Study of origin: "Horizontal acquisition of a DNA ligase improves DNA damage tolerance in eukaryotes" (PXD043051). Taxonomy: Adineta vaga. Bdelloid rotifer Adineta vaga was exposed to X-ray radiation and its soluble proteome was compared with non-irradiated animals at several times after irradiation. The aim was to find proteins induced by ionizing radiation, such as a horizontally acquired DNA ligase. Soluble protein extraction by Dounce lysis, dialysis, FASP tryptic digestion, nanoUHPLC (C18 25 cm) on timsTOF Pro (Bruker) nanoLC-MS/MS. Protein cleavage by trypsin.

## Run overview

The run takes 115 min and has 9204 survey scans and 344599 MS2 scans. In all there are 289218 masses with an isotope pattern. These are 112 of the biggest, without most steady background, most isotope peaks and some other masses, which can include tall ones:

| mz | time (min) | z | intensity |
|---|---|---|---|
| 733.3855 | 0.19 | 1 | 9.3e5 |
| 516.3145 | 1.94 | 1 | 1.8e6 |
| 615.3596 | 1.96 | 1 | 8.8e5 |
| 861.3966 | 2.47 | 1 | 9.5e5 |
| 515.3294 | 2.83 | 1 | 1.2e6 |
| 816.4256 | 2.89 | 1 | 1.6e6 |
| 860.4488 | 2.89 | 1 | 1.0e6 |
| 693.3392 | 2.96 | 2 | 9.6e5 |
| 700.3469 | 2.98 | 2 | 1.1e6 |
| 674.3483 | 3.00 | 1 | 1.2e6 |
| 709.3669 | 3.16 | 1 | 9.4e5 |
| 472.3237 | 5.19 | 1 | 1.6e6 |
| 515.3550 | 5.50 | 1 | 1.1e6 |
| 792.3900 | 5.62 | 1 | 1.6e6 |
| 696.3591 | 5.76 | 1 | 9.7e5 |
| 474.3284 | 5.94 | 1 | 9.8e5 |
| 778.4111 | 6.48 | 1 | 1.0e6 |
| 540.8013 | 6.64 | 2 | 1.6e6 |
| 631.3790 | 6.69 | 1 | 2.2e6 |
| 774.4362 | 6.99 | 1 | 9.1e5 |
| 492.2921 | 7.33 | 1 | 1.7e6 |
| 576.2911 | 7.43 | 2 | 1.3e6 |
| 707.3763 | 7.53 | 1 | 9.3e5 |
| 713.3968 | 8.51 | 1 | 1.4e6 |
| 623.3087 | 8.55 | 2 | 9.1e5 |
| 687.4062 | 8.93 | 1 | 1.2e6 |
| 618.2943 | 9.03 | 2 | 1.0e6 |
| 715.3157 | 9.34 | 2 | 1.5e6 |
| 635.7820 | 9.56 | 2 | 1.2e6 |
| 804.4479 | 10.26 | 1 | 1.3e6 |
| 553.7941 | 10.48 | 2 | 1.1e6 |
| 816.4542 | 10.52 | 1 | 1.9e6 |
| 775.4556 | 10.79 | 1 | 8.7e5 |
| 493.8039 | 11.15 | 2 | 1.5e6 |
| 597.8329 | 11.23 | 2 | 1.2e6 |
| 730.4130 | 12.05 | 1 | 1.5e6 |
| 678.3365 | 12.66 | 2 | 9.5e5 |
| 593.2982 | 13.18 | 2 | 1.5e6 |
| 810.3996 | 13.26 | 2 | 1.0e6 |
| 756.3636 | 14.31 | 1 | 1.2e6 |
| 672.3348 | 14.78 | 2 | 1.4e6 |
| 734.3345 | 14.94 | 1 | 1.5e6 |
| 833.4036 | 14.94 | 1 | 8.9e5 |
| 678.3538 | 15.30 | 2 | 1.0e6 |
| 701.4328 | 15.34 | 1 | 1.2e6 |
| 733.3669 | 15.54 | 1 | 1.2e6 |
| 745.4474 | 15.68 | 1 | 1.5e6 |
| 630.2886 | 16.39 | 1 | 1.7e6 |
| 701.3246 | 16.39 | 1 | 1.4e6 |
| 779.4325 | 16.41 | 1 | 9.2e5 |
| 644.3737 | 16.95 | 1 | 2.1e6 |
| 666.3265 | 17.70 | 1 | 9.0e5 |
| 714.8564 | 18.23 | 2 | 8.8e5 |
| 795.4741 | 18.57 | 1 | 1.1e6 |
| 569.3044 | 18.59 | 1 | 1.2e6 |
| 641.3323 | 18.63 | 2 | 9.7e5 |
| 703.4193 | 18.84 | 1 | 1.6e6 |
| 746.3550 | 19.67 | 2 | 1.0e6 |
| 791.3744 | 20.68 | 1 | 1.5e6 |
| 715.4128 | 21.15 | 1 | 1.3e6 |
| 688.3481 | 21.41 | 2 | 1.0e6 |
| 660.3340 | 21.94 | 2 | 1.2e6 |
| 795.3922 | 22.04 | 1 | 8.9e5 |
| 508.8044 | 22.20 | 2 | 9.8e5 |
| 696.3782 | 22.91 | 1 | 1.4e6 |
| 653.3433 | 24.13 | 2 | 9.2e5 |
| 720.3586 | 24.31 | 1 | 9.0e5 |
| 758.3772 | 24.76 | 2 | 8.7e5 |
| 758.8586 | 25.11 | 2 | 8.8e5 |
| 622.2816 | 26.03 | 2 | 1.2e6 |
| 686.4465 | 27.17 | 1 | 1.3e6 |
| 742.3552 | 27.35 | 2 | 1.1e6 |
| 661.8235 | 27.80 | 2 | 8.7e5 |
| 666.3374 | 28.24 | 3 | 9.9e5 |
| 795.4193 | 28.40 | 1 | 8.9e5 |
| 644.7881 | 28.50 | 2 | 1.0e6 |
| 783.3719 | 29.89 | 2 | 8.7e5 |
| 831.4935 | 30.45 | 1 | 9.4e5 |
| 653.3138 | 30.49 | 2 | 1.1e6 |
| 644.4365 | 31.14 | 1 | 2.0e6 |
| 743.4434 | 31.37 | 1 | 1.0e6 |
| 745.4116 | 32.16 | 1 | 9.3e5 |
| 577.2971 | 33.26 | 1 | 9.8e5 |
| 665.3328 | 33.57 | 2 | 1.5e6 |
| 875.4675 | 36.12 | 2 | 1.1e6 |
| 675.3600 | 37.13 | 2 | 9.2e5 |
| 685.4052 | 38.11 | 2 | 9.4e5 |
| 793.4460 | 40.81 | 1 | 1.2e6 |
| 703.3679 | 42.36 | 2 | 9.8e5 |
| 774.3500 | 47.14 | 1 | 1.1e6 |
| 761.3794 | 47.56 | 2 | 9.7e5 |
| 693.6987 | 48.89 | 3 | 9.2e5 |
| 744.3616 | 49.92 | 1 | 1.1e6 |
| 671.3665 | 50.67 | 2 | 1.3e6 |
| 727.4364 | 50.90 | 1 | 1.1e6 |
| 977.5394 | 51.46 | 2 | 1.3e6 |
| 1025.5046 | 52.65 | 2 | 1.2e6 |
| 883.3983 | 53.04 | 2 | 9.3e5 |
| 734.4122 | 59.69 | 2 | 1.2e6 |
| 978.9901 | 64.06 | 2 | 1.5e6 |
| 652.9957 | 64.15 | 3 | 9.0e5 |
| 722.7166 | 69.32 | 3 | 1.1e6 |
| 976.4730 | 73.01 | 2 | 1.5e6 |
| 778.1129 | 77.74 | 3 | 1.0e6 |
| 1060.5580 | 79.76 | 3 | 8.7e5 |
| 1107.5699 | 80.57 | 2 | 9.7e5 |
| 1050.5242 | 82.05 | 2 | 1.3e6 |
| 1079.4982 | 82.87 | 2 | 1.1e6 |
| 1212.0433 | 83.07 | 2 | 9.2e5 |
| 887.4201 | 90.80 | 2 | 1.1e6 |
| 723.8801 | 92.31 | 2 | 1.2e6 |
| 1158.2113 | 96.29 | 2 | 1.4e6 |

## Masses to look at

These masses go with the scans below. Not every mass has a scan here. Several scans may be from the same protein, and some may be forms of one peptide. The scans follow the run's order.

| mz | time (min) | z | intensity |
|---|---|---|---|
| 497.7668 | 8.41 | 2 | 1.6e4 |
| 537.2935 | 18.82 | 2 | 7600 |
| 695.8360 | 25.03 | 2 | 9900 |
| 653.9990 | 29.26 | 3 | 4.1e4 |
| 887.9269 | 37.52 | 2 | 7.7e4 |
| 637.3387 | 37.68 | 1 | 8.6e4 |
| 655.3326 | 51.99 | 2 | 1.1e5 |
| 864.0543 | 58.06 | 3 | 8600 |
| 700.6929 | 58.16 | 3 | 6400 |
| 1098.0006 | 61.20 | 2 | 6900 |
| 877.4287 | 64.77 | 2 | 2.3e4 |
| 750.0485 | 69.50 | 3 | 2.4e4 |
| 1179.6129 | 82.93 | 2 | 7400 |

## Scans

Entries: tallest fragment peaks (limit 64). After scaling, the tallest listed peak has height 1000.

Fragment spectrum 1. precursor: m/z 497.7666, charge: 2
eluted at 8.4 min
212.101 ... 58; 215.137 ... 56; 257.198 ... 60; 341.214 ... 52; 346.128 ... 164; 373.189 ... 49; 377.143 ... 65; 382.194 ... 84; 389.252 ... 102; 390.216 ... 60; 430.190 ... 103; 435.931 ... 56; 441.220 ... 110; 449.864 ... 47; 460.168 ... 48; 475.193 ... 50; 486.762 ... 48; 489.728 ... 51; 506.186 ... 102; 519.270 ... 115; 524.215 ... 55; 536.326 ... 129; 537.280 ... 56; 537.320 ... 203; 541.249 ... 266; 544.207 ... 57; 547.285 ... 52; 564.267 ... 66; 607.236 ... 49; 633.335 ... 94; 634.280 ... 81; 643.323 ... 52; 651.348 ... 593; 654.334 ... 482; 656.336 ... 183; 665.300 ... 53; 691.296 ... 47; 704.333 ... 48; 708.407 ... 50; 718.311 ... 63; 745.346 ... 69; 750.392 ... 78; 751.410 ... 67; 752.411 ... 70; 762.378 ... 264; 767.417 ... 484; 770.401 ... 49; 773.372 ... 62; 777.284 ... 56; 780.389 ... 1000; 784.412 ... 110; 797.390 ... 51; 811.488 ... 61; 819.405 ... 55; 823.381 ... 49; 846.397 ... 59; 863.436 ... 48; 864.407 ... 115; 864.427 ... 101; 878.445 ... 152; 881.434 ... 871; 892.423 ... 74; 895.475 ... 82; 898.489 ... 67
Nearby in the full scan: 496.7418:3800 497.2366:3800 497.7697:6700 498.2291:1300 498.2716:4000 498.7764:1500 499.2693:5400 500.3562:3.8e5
Candidates:
- LTEDFNKK [0.90]
Protein: Uncharacterized protein (EDS130_LOCUS33759, A0A815I2T5, Adineta ricciae)
Annotated peaks: b2 (215.137) | y2-H2O (257.198) | int(DFN) (377.143) | y3 (389.252) | int(FNK) (390.216) | y7++ (441.220) | int(EDFN) (506.186) | y4 (536.326) | y5-H2O (633.335) | y5 (651.348) | y6-H2O (762.378) | y6 (780.389) | y7-H2O (863.436) | y7-NH3 (864.407) | y7 (881.434)

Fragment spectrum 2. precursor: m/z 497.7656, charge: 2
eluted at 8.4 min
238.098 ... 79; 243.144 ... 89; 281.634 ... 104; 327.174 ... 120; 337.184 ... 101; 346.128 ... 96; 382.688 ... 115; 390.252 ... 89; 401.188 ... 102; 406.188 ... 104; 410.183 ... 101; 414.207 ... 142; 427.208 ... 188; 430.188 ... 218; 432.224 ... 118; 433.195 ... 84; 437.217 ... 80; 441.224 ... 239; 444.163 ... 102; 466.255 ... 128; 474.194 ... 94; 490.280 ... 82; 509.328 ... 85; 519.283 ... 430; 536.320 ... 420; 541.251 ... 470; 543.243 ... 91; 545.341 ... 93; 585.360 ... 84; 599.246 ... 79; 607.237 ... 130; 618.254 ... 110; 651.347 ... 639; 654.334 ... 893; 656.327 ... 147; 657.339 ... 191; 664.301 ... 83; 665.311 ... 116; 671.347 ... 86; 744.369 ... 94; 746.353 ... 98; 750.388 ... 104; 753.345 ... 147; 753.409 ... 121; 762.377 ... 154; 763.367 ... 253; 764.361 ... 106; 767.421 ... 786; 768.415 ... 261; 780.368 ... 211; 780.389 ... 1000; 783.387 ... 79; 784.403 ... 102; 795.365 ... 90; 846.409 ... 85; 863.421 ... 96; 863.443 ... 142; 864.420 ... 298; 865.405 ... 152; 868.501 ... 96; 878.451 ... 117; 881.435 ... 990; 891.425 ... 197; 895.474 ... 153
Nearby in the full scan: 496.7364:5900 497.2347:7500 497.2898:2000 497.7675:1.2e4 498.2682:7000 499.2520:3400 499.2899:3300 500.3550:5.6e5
Same precursor as scan 1 and at about the same time. Shared peaks include scan 1's y4, y5, y6, y7 and y7++.
Candidates:
- LTEDFNKK [0.85]
Protein: Uncharacterized protein (EDS130_LOCUS33759, A0A815I2T5, Adineta ricciae)
Annotated peaks: int(TED) (346.128) | y7++ (441.224) | y4 (536.320) | y5 (651.347) | y6-H2O (762.377) | y6-NH3 (763.367) | y6 (780.389) | y7-H2O (863.421) | y7 (881.435)

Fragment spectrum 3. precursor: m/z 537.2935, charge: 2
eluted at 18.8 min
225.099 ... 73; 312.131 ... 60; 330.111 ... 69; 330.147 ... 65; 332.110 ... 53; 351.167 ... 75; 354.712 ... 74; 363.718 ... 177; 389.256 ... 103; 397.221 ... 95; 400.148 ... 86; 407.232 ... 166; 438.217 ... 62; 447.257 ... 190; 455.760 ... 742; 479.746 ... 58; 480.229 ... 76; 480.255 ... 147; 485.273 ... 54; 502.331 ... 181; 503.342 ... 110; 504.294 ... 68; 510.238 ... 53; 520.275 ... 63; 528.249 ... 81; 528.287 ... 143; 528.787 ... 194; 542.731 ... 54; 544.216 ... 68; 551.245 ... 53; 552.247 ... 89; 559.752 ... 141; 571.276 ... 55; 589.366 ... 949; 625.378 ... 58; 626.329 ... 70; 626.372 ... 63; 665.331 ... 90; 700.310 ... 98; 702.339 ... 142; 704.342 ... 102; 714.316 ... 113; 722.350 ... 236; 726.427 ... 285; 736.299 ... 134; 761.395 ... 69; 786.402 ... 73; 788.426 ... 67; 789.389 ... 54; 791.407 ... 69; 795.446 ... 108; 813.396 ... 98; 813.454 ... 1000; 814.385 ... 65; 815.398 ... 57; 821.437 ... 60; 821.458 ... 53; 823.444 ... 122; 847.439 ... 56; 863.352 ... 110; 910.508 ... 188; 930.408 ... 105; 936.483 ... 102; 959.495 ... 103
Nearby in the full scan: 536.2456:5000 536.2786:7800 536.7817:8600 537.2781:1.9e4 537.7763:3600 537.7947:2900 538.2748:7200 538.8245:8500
Candidates:
- YPSHSITLR [0.99]
Protein: Beta-lactamase-related domain-containing protein (EDS130_LOCUS26211, A0A814XIH0, Adineta ricciae)
Annotated peaks: int(SH) (225.099) | int(SHS) (312.131) | b3-H2O (330.147) | y6-H2O++ (354.712) | y6++ (363.718) | y3 (389.256) | y7++ (407.232) | y8++ (455.760) | y4 (502.331) | p-H2O++ (528.287) | y5 (589.366) | y6 (726.427) | y7-H2O (795.446) | y7 (813.454) | y8 (910.508)

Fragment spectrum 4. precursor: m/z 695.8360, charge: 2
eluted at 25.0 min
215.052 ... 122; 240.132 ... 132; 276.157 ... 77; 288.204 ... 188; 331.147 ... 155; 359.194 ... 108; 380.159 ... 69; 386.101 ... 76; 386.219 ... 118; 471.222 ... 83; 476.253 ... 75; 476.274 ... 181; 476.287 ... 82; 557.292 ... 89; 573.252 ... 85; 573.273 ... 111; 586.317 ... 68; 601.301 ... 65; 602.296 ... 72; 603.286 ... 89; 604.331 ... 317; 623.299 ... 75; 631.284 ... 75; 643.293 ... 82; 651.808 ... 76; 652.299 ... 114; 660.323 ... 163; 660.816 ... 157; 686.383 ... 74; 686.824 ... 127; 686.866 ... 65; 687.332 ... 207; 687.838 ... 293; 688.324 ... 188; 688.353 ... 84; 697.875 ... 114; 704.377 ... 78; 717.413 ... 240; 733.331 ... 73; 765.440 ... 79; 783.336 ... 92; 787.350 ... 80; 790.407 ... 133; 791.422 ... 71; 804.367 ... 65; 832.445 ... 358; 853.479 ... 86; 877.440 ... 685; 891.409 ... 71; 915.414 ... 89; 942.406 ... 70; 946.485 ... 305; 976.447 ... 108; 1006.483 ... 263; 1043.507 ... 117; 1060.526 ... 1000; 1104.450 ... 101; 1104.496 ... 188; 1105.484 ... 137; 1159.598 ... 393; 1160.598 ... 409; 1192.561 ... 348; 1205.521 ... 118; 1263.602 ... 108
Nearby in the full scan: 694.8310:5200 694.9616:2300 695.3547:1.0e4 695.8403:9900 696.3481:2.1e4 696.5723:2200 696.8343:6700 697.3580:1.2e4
Candidates:
- AC[Carbamidomethyl]VNNDLQTVEK [0.99]
Protein: K Homology domain-containing protein (XAT740_LOCUS23484, A0A814W580, Adineta ricciae)
Annotated peaks: y2 (276.157) | b3 (331.147) | int(NDLQ) (471.222) | y4 (476.274) | y5-H2O (586.317) | y5 (604.331) | y11-NH3++ (651.808) | y11++ (660.323) | p-H2O++ (686.824) | p-NH3++ (687.332) | p-NH3++ isotope (687.838) | y6 (717.413) | b7 (787.350) | y7 (832.445) | b8 (915.414) | y8 (946.485) | y9-NH3 (1043.507) | y9 (1060.526) | y10 (1159.598) | y10 isotope (1160.598)

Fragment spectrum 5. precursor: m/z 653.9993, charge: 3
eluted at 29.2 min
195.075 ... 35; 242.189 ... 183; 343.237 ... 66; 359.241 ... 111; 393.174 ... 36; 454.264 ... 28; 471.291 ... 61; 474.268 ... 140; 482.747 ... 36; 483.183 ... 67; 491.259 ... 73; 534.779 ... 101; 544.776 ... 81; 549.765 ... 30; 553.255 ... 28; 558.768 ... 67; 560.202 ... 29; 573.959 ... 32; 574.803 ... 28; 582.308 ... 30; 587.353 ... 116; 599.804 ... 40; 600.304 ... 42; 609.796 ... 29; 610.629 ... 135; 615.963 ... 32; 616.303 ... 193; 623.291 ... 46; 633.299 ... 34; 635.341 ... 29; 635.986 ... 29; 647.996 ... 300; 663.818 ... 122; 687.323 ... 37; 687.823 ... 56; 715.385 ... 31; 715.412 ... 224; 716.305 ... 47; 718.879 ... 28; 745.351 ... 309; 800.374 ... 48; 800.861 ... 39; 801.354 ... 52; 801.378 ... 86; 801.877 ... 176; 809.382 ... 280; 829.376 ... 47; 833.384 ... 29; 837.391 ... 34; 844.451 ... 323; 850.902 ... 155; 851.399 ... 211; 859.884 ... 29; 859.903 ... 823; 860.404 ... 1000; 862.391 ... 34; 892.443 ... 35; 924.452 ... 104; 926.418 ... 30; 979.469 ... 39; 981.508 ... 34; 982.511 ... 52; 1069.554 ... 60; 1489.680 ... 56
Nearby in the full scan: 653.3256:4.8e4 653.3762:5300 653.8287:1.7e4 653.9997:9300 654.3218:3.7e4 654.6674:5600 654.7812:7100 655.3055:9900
Candidates:
- LKTQYEESHEQIDALR [0.75]
Annotated peaks: b2 (242.189) | b3 (343.237) | y3 (359.241) | int(TQY) (393.174) | b4-NH3 (454.264) | b4 (471.291) | y4 (474.268) | y8-NH3++ (482.747) | int(EESH) (483.183) | y8++ (491.259) | y9++ (534.779) | b9-H2O++ (549.765) | b9++ (558.768) | y5 (587.353) | y15+++ (616.303) | b10++ (623.291) | p-H2O+++ (647.996) | y11++ (663.818) | b11++ (687.323) | b11++ isotope (687.823) | y6 (715.412) | y12++ (745.351) | y13-H2O++ (800.374) | y13-NH3++ (800.861) | b13++ (801.378) | y13++ (809.382) | y7 (844.451) | y14-H2O++ (850.902) | y14-NH3++ (851.399) | y14++ (859.903) | y14++ isotope (860.404) | b7 (892.443) | b8 (979.469) | y8 (981.508) | y12 (1489.680)

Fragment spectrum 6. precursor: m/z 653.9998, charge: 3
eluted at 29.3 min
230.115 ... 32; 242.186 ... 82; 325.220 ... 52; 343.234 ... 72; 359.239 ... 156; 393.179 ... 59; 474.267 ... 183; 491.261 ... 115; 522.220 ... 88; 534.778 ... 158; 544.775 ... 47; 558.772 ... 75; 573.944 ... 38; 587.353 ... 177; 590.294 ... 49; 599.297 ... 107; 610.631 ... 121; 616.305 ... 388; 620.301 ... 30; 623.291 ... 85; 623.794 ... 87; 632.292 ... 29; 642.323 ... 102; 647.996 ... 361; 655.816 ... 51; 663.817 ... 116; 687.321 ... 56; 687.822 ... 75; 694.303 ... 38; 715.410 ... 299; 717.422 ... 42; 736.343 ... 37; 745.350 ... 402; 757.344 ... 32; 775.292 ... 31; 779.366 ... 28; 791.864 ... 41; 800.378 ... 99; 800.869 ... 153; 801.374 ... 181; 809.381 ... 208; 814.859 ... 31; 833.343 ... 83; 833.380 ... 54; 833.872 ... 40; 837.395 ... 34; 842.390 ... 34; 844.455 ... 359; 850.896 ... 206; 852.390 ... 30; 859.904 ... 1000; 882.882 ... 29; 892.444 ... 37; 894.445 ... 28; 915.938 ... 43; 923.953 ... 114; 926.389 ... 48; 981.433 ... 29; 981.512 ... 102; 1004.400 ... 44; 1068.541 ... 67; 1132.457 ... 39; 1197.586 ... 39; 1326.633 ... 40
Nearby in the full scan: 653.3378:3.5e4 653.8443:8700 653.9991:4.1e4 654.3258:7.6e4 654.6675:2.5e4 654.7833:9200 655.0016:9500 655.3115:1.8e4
Candidates:
- LKTQYEESHEQIDALR [0.75]
Annotated peaks: int(TQ) (230.115) | b2 (242.186) | b3-H2O (325.220) | b3 (343.234) | y3 (359.239) | int(TQY) (393.179) | y4 (474.267) | y8++ (491.261) | int(TQYE) (522.220) | y9++ (534.778) | b9++ (558.772) | y5 (587.353) | y10-H2O++ (590.294) | y10++ (599.297) | y15+++ (616.305) | b10++ (623.291) | b10++ isotope (623.794) | p-H2O+++ (647.996) | y11++ (663.817) | b11++ (687.321) | b11++ isotope (687.822) | y6 (715.410) | y12-H2O++ (736.343) | y12++ (745.350) | y13-H2O++ (800.378) | y13-NH3++ (800.869) | b13++ (801.374) | y13++ (809.381) | y7 (844.455) | y14-H2O++ (850.896) | y14++ (859.904) | b7 (892.444) | y15++ (923.953) | y8 (981.512) | y9 (1068.541) | y10 (1197.586) | y11 (1326.633)

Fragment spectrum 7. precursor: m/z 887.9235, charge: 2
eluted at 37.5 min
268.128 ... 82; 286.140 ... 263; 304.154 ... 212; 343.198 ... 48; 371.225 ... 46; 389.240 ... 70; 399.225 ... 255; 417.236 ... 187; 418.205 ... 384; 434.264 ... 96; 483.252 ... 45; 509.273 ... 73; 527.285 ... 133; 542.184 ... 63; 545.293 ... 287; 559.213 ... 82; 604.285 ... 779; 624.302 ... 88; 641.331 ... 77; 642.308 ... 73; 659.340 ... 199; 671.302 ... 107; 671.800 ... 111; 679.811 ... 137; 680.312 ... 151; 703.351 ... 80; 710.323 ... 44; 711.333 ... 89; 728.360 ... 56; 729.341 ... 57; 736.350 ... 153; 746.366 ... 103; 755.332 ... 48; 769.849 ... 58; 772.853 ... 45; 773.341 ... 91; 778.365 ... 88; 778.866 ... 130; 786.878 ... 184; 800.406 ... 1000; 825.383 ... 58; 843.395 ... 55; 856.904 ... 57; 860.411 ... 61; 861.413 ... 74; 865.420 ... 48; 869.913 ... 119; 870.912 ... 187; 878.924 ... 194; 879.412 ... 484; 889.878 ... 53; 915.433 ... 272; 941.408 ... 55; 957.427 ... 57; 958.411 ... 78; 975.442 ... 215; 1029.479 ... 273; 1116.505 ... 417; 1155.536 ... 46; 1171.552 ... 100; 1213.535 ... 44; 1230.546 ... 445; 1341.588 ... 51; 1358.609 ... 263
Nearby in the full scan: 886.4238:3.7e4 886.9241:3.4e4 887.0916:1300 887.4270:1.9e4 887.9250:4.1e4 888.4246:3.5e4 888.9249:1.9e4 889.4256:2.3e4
Candidates:
- TTTIQNSNDPVWNER [0.75]
Annotated peaks: b3-H2O (286.140) | b3 (304.154) | int(TIQ) (343.198) | a4 (389.240) | b4-H2O (399.225) | b4 (417.236) | y3 (418.205) | b5-H2O (527.285) | b5 (545.293) | y4 (604.285) | b6-H2O (641.331) | b6-NH3 (642.308) | b6 (659.340) | y11-NH3++ (671.302) | y11-NH3++ isotope (671.800) | y11++ (679.811) | y11++ isotope (680.312) | y5 (703.351) | b7-H2O (728.360) | b7-NH3 (729.341) | y12++ (736.350) | b7 (746.366) | y13-NH3++ (778.365) | y13-NH3++ isotope (778.866) | y13++ (786.878) | y6 (800.406) | b8-NH3 (843.395) | b8 (860.411) | p-H2O++ (878.924) | p-NH3++ (879.412) | y7 (915.433) | b9-H2O (957.427) | b9-NH3 (958.411) | b9 (975.442) | y8 (1029.479) | y9 (1116.505) | b11 (1171.552) | y10-NH3 (1213.535) | y10 (1230.546) | y11-NH3 (1341.588) | y11 (1358.609)

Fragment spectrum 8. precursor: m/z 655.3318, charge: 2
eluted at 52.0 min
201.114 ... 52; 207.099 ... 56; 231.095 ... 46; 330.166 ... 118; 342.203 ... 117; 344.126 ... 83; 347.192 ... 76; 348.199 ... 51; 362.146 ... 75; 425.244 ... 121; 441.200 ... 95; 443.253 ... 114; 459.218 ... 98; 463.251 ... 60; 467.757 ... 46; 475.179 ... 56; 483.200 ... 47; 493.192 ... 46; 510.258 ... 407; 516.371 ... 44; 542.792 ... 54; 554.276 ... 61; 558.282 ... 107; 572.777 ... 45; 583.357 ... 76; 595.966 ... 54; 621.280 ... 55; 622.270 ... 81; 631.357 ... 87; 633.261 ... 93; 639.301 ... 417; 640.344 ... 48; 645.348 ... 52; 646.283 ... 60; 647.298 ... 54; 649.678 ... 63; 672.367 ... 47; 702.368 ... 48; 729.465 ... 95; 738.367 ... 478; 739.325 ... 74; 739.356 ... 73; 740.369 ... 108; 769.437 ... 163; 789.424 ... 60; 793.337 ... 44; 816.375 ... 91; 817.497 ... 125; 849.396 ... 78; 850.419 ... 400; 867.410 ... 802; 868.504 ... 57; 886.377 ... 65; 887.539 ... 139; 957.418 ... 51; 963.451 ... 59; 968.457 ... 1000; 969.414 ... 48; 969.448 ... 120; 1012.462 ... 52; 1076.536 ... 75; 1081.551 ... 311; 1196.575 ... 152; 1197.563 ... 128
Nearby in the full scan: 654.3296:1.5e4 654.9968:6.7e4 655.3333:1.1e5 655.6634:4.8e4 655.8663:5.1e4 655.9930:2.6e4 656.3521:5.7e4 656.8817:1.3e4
Candidates:
- LDITEVEYEAK [0.99]
Protein: a variant or close relative of Uncharacterized protein (EDS130_LOCUS33759, A0A815I2T5, Adineta ricciae)
Annotated peaks: y3-NH3 (330.166) | b3 (342.203) | y3 (347.192) | b4-H2O (425.244) | b4 (443.253) | int(EYEA) (493.192) | y4 (510.258) | b5-H2O (554.276) | y5-H2O (621.280) | y5-NH3 (622.270) | y5 (639.301) | y6 (738.367) | y7-H2O (849.396) | y7 (867.410) | y8 (968.457) | y9 (1081.551) | y10 (1196.575)

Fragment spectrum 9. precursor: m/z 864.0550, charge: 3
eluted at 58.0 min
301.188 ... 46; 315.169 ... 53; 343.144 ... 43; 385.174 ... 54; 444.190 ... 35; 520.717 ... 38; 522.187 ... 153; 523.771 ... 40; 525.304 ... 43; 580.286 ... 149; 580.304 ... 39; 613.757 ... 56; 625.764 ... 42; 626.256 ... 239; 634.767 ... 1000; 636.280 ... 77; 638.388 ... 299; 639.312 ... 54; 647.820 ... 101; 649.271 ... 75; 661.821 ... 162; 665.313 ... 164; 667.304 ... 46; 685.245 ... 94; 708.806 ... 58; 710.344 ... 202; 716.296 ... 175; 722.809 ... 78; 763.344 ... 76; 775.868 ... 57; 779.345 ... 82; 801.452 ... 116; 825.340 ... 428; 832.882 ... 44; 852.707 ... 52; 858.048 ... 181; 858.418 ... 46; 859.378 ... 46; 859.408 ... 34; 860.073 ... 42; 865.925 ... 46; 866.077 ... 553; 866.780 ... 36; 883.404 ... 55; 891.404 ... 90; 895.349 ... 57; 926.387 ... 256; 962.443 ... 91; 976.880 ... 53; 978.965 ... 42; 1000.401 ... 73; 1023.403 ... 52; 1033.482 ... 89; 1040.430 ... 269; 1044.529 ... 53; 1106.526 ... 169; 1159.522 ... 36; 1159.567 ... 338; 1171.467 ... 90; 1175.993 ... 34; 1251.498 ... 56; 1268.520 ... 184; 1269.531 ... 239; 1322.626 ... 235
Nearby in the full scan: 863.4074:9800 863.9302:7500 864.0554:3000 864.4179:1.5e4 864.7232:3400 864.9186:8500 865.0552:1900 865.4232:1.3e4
Candidates: unassigned

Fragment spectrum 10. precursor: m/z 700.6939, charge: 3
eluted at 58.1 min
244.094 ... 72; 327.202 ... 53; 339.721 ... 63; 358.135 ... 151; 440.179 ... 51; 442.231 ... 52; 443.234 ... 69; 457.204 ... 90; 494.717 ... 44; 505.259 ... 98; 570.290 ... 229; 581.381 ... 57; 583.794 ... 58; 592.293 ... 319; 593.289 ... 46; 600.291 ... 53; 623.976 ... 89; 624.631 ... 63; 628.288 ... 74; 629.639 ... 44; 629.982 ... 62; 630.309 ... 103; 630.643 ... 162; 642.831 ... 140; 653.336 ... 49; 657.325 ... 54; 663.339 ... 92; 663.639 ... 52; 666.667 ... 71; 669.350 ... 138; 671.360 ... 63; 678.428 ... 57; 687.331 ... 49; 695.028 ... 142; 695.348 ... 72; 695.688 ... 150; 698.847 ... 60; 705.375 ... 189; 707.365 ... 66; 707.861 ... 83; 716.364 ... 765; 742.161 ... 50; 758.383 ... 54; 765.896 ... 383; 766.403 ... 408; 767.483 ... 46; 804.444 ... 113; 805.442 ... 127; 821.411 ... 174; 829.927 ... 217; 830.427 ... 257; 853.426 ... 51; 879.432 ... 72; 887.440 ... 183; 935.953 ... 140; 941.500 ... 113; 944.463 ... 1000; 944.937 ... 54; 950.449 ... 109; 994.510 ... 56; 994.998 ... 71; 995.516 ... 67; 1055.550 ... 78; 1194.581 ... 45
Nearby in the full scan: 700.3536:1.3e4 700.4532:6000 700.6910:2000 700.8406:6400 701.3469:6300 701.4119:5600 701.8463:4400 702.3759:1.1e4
Candidates: unknown

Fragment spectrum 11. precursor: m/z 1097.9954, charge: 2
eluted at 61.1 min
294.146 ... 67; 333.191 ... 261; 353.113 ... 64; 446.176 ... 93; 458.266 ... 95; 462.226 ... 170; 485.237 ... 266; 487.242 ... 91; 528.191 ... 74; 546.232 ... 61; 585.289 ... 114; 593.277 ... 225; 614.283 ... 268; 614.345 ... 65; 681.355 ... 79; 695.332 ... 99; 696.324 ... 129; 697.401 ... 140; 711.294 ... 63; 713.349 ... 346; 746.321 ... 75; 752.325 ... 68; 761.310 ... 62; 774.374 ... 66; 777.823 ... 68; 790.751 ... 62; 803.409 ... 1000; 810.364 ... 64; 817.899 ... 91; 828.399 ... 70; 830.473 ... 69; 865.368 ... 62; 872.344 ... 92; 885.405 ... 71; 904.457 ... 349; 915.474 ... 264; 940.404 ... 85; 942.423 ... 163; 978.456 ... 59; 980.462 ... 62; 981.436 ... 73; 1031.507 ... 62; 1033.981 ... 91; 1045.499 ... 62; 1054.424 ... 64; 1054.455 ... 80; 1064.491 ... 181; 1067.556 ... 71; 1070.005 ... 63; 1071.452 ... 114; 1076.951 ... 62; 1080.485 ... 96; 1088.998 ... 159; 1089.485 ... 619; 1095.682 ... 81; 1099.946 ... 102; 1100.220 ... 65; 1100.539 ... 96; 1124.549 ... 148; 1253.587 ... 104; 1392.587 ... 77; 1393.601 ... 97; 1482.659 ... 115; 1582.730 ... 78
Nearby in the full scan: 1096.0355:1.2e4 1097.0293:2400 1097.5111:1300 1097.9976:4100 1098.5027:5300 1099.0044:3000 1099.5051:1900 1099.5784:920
Candidates:
- GANLEEVNDEGYTPLMEASR [0.99]
Protein: K Homology domain-containing protein (XAT740_LOCUS23484, A0A814W580, Adineta ricciae)
Annotated peaks: y3 (333.191) | y4 (462.226) | b5 (485.237) | y5 (593.277) | b6 (614.283) | b7-H2O (695.332) | b7-NH3 (696.324) | b7 (713.349) | y7 (803.409) | b8-NH3 (810.364) | y8 (904.457) | b9 (942.423) | y18++ (1033.981) | b10-NH3 (1054.424) | b10 (1071.452) | p-H2O++ (1088.998) | p-NH3++ (1089.485) | y10 (1124.549) | y11 (1253.587) | b13 (1392.587) | b13 isotope (1393.601) | y13 (1482.659)

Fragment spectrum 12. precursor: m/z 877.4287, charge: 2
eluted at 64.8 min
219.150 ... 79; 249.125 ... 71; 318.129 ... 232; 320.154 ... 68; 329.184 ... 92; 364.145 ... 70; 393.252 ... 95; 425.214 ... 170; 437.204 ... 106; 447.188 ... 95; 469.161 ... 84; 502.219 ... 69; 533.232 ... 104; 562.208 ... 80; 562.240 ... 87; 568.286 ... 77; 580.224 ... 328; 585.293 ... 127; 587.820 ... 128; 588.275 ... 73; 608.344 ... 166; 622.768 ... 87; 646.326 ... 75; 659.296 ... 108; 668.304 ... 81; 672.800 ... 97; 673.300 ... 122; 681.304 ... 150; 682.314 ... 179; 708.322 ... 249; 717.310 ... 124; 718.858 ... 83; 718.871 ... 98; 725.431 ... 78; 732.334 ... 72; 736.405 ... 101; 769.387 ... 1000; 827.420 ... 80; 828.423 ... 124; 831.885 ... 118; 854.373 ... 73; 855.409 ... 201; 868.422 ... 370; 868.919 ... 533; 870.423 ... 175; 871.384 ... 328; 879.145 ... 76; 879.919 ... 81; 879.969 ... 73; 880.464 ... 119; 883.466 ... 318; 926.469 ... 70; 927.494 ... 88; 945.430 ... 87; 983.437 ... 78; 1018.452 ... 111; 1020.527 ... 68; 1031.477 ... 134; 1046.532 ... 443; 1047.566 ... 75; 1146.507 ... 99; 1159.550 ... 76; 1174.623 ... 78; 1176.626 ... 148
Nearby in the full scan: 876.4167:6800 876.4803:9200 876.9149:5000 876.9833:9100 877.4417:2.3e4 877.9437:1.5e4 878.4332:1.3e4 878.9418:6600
Candidates:
- TDTFDKYFQNTFVK [0.99]
Protein: Uncharacterized protein (EDS130_LOCUS33759, A0A815I2T5, Adineta ricciae)
Annotated peaks: int(TF) (249.125) | b3 (318.129) | y3 (393.252) | b4-H2O (447.188) | b5-H2O (562.208) | b5 (580.224) | y9++ (587.820) | y5 (608.344) | b11-NH3++ (672.800) | b11-NH3++ isotope (673.300) | b11++ (681.304) | b6 (708.322) | y11++ (718.858) | y6 (736.405) | y12++ (769.387) | p-H2O++ (868.422) | p-NH3++ (868.919) | b7 (871.384) | y7 (883.466) | b8 (1018.452) | y8 (1046.532) | b9 (1146.507) | y9 (1174.623)

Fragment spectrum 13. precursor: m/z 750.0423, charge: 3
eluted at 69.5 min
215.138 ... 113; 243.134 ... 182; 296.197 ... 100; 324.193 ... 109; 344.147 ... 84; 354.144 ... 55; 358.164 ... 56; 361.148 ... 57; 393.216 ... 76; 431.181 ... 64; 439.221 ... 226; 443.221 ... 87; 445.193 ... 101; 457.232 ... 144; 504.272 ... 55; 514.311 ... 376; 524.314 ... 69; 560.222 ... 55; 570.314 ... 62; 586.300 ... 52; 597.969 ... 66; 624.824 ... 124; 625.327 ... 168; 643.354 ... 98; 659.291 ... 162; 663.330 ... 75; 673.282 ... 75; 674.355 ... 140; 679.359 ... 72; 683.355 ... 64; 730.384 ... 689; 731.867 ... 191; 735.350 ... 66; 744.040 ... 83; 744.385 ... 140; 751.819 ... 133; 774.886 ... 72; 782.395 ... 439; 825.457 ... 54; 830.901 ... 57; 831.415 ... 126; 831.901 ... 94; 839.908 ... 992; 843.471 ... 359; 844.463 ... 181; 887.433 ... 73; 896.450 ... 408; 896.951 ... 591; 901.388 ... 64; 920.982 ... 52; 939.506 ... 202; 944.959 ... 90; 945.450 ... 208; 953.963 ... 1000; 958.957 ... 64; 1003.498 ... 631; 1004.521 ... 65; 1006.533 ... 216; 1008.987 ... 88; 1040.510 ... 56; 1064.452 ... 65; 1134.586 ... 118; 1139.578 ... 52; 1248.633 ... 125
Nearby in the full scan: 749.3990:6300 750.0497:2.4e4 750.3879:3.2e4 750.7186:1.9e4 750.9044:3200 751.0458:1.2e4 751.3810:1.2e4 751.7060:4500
Candidates:
- ELVDLDTDVNQYLSEPGK[Carbamidomethyl]R [0.70]
Protein: Beta-lactamase-related domain-containing protein (EDS130_LOCUS26211, A0A814XIH0, Adineta ricciae), if the peptide is right
Annotated peaks: a2 (215.138) | b2 (243.134) | b3-H2O (324.193) | int(DLD) (344.147) | int(DTDV) (431.181) | b4-H2O (439.221) | int(DLDT) (445.193) | b4 (457.232) | y4 (514.311) | b5 (570.314) | y10++ (624.824) | y10++ isotope (625.327) | y5 (643.354) | y11++ (674.355) | y6 (730.384) | y12++ (731.867) | p-H2O+++ (744.040) | y13++ (782.395) | y7-H2O (825.457) | y14-H2O++ (830.901) | y14++ (839.908) | y7 (843.471) | y15++ (896.450) | y15++ isotope (896.951) | y16-H2O++ (944.959) | y16-NH3++ (945.450) | y16++ (953.963) | y17++ (1003.498) | y8 (1006.533) | y9 (1134.586) | y10 (1248.633)

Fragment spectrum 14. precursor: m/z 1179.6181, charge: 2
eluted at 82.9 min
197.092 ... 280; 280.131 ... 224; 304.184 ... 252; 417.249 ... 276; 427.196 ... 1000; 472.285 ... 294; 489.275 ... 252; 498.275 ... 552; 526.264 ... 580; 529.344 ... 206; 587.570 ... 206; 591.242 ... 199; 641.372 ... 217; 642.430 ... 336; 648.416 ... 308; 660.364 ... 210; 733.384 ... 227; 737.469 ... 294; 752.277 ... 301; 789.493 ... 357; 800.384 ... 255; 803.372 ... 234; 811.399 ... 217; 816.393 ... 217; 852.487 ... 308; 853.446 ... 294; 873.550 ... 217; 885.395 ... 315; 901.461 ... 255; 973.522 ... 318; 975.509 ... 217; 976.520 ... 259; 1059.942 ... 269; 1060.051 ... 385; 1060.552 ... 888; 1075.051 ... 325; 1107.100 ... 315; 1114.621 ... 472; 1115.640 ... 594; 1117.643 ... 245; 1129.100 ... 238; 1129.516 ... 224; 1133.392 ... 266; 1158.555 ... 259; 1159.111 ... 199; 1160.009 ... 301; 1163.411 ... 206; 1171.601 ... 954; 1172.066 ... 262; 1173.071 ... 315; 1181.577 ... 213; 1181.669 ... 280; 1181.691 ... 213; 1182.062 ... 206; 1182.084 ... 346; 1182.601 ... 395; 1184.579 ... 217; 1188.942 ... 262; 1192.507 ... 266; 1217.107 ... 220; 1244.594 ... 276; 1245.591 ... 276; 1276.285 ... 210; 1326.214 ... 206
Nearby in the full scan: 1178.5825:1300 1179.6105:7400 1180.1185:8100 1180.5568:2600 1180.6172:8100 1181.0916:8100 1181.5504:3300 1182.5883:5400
Candidates:
- [Gln->pyro-Glu]-QAPFVKPNNYDPNTFIILQR [0.90]
Protein: FAD dependent oxidoreductase (EDS130_LOCUS5467, A0A813X890, Adineta ricciae)
Annotated peaks: b3 (280.131) | b4 (427.196) | b5 (526.264) | y4 (529.344) | y5 (642.430) | y6 (789.493)

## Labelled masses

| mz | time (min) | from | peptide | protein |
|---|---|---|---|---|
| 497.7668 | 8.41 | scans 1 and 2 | LTEDFNKK | Uncharacterized protein (A0A815I2T5) |
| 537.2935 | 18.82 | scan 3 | YPSHSITLR | Beta-lactamase-related domain-containing protein (A0A814XIH0) |
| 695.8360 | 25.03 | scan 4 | AC[Carbamidomethyl]VNNDLQTVEK | K Homology domain-containing protein (A0A814W580) |
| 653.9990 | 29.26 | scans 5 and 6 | LKTQYEESHEQIDALR (uncertain) | - |
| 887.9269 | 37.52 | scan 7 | TTTIQNSNDPVWNER (uncertain) | - |
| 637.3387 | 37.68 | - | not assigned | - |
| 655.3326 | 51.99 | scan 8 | LDITEVEYEAK | a variant or close relative of Uncharacterized protein (A0A815I2T5) |
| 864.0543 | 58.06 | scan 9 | not assigned | - |
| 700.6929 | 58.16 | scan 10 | not assigned | - |
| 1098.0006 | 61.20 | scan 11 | GANLEEVNDEGYTPLMEASR | K Homology domain-containing protein (A0A814W580) |
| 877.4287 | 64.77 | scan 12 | TDTFDKYFQNTFVK | Uncharacterized protein (A0A815I2T5) |
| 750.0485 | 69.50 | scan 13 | ELVDLDTDVNQYLSEPGK[Carbamidomethyl]R (uncertain) | Beta-lactamase-related domain-containing protein (A0A814XIH0), if the peptide is right |
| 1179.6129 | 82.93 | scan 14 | [Gln->pyro-Glu]-QAPFVKPNNYDPNTFIILQR | FAD dependent oxidoreductase (A0A813X890) |

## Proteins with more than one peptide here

- Scans 1, 2, 8 and 12: 3 peptides of Uncharacterized protein (EDS130_LOCUS33759, A0A815I2T5, Adineta ricciae) or of its close relatives.
- Scans 4 and 11: 2 peptides of K Homology domain-containing protein (XAT740_LOCUS23484, A0A814W580, Adineta ricciae). These scans cover residues 180-191 and 408-427 of its 2349 residues.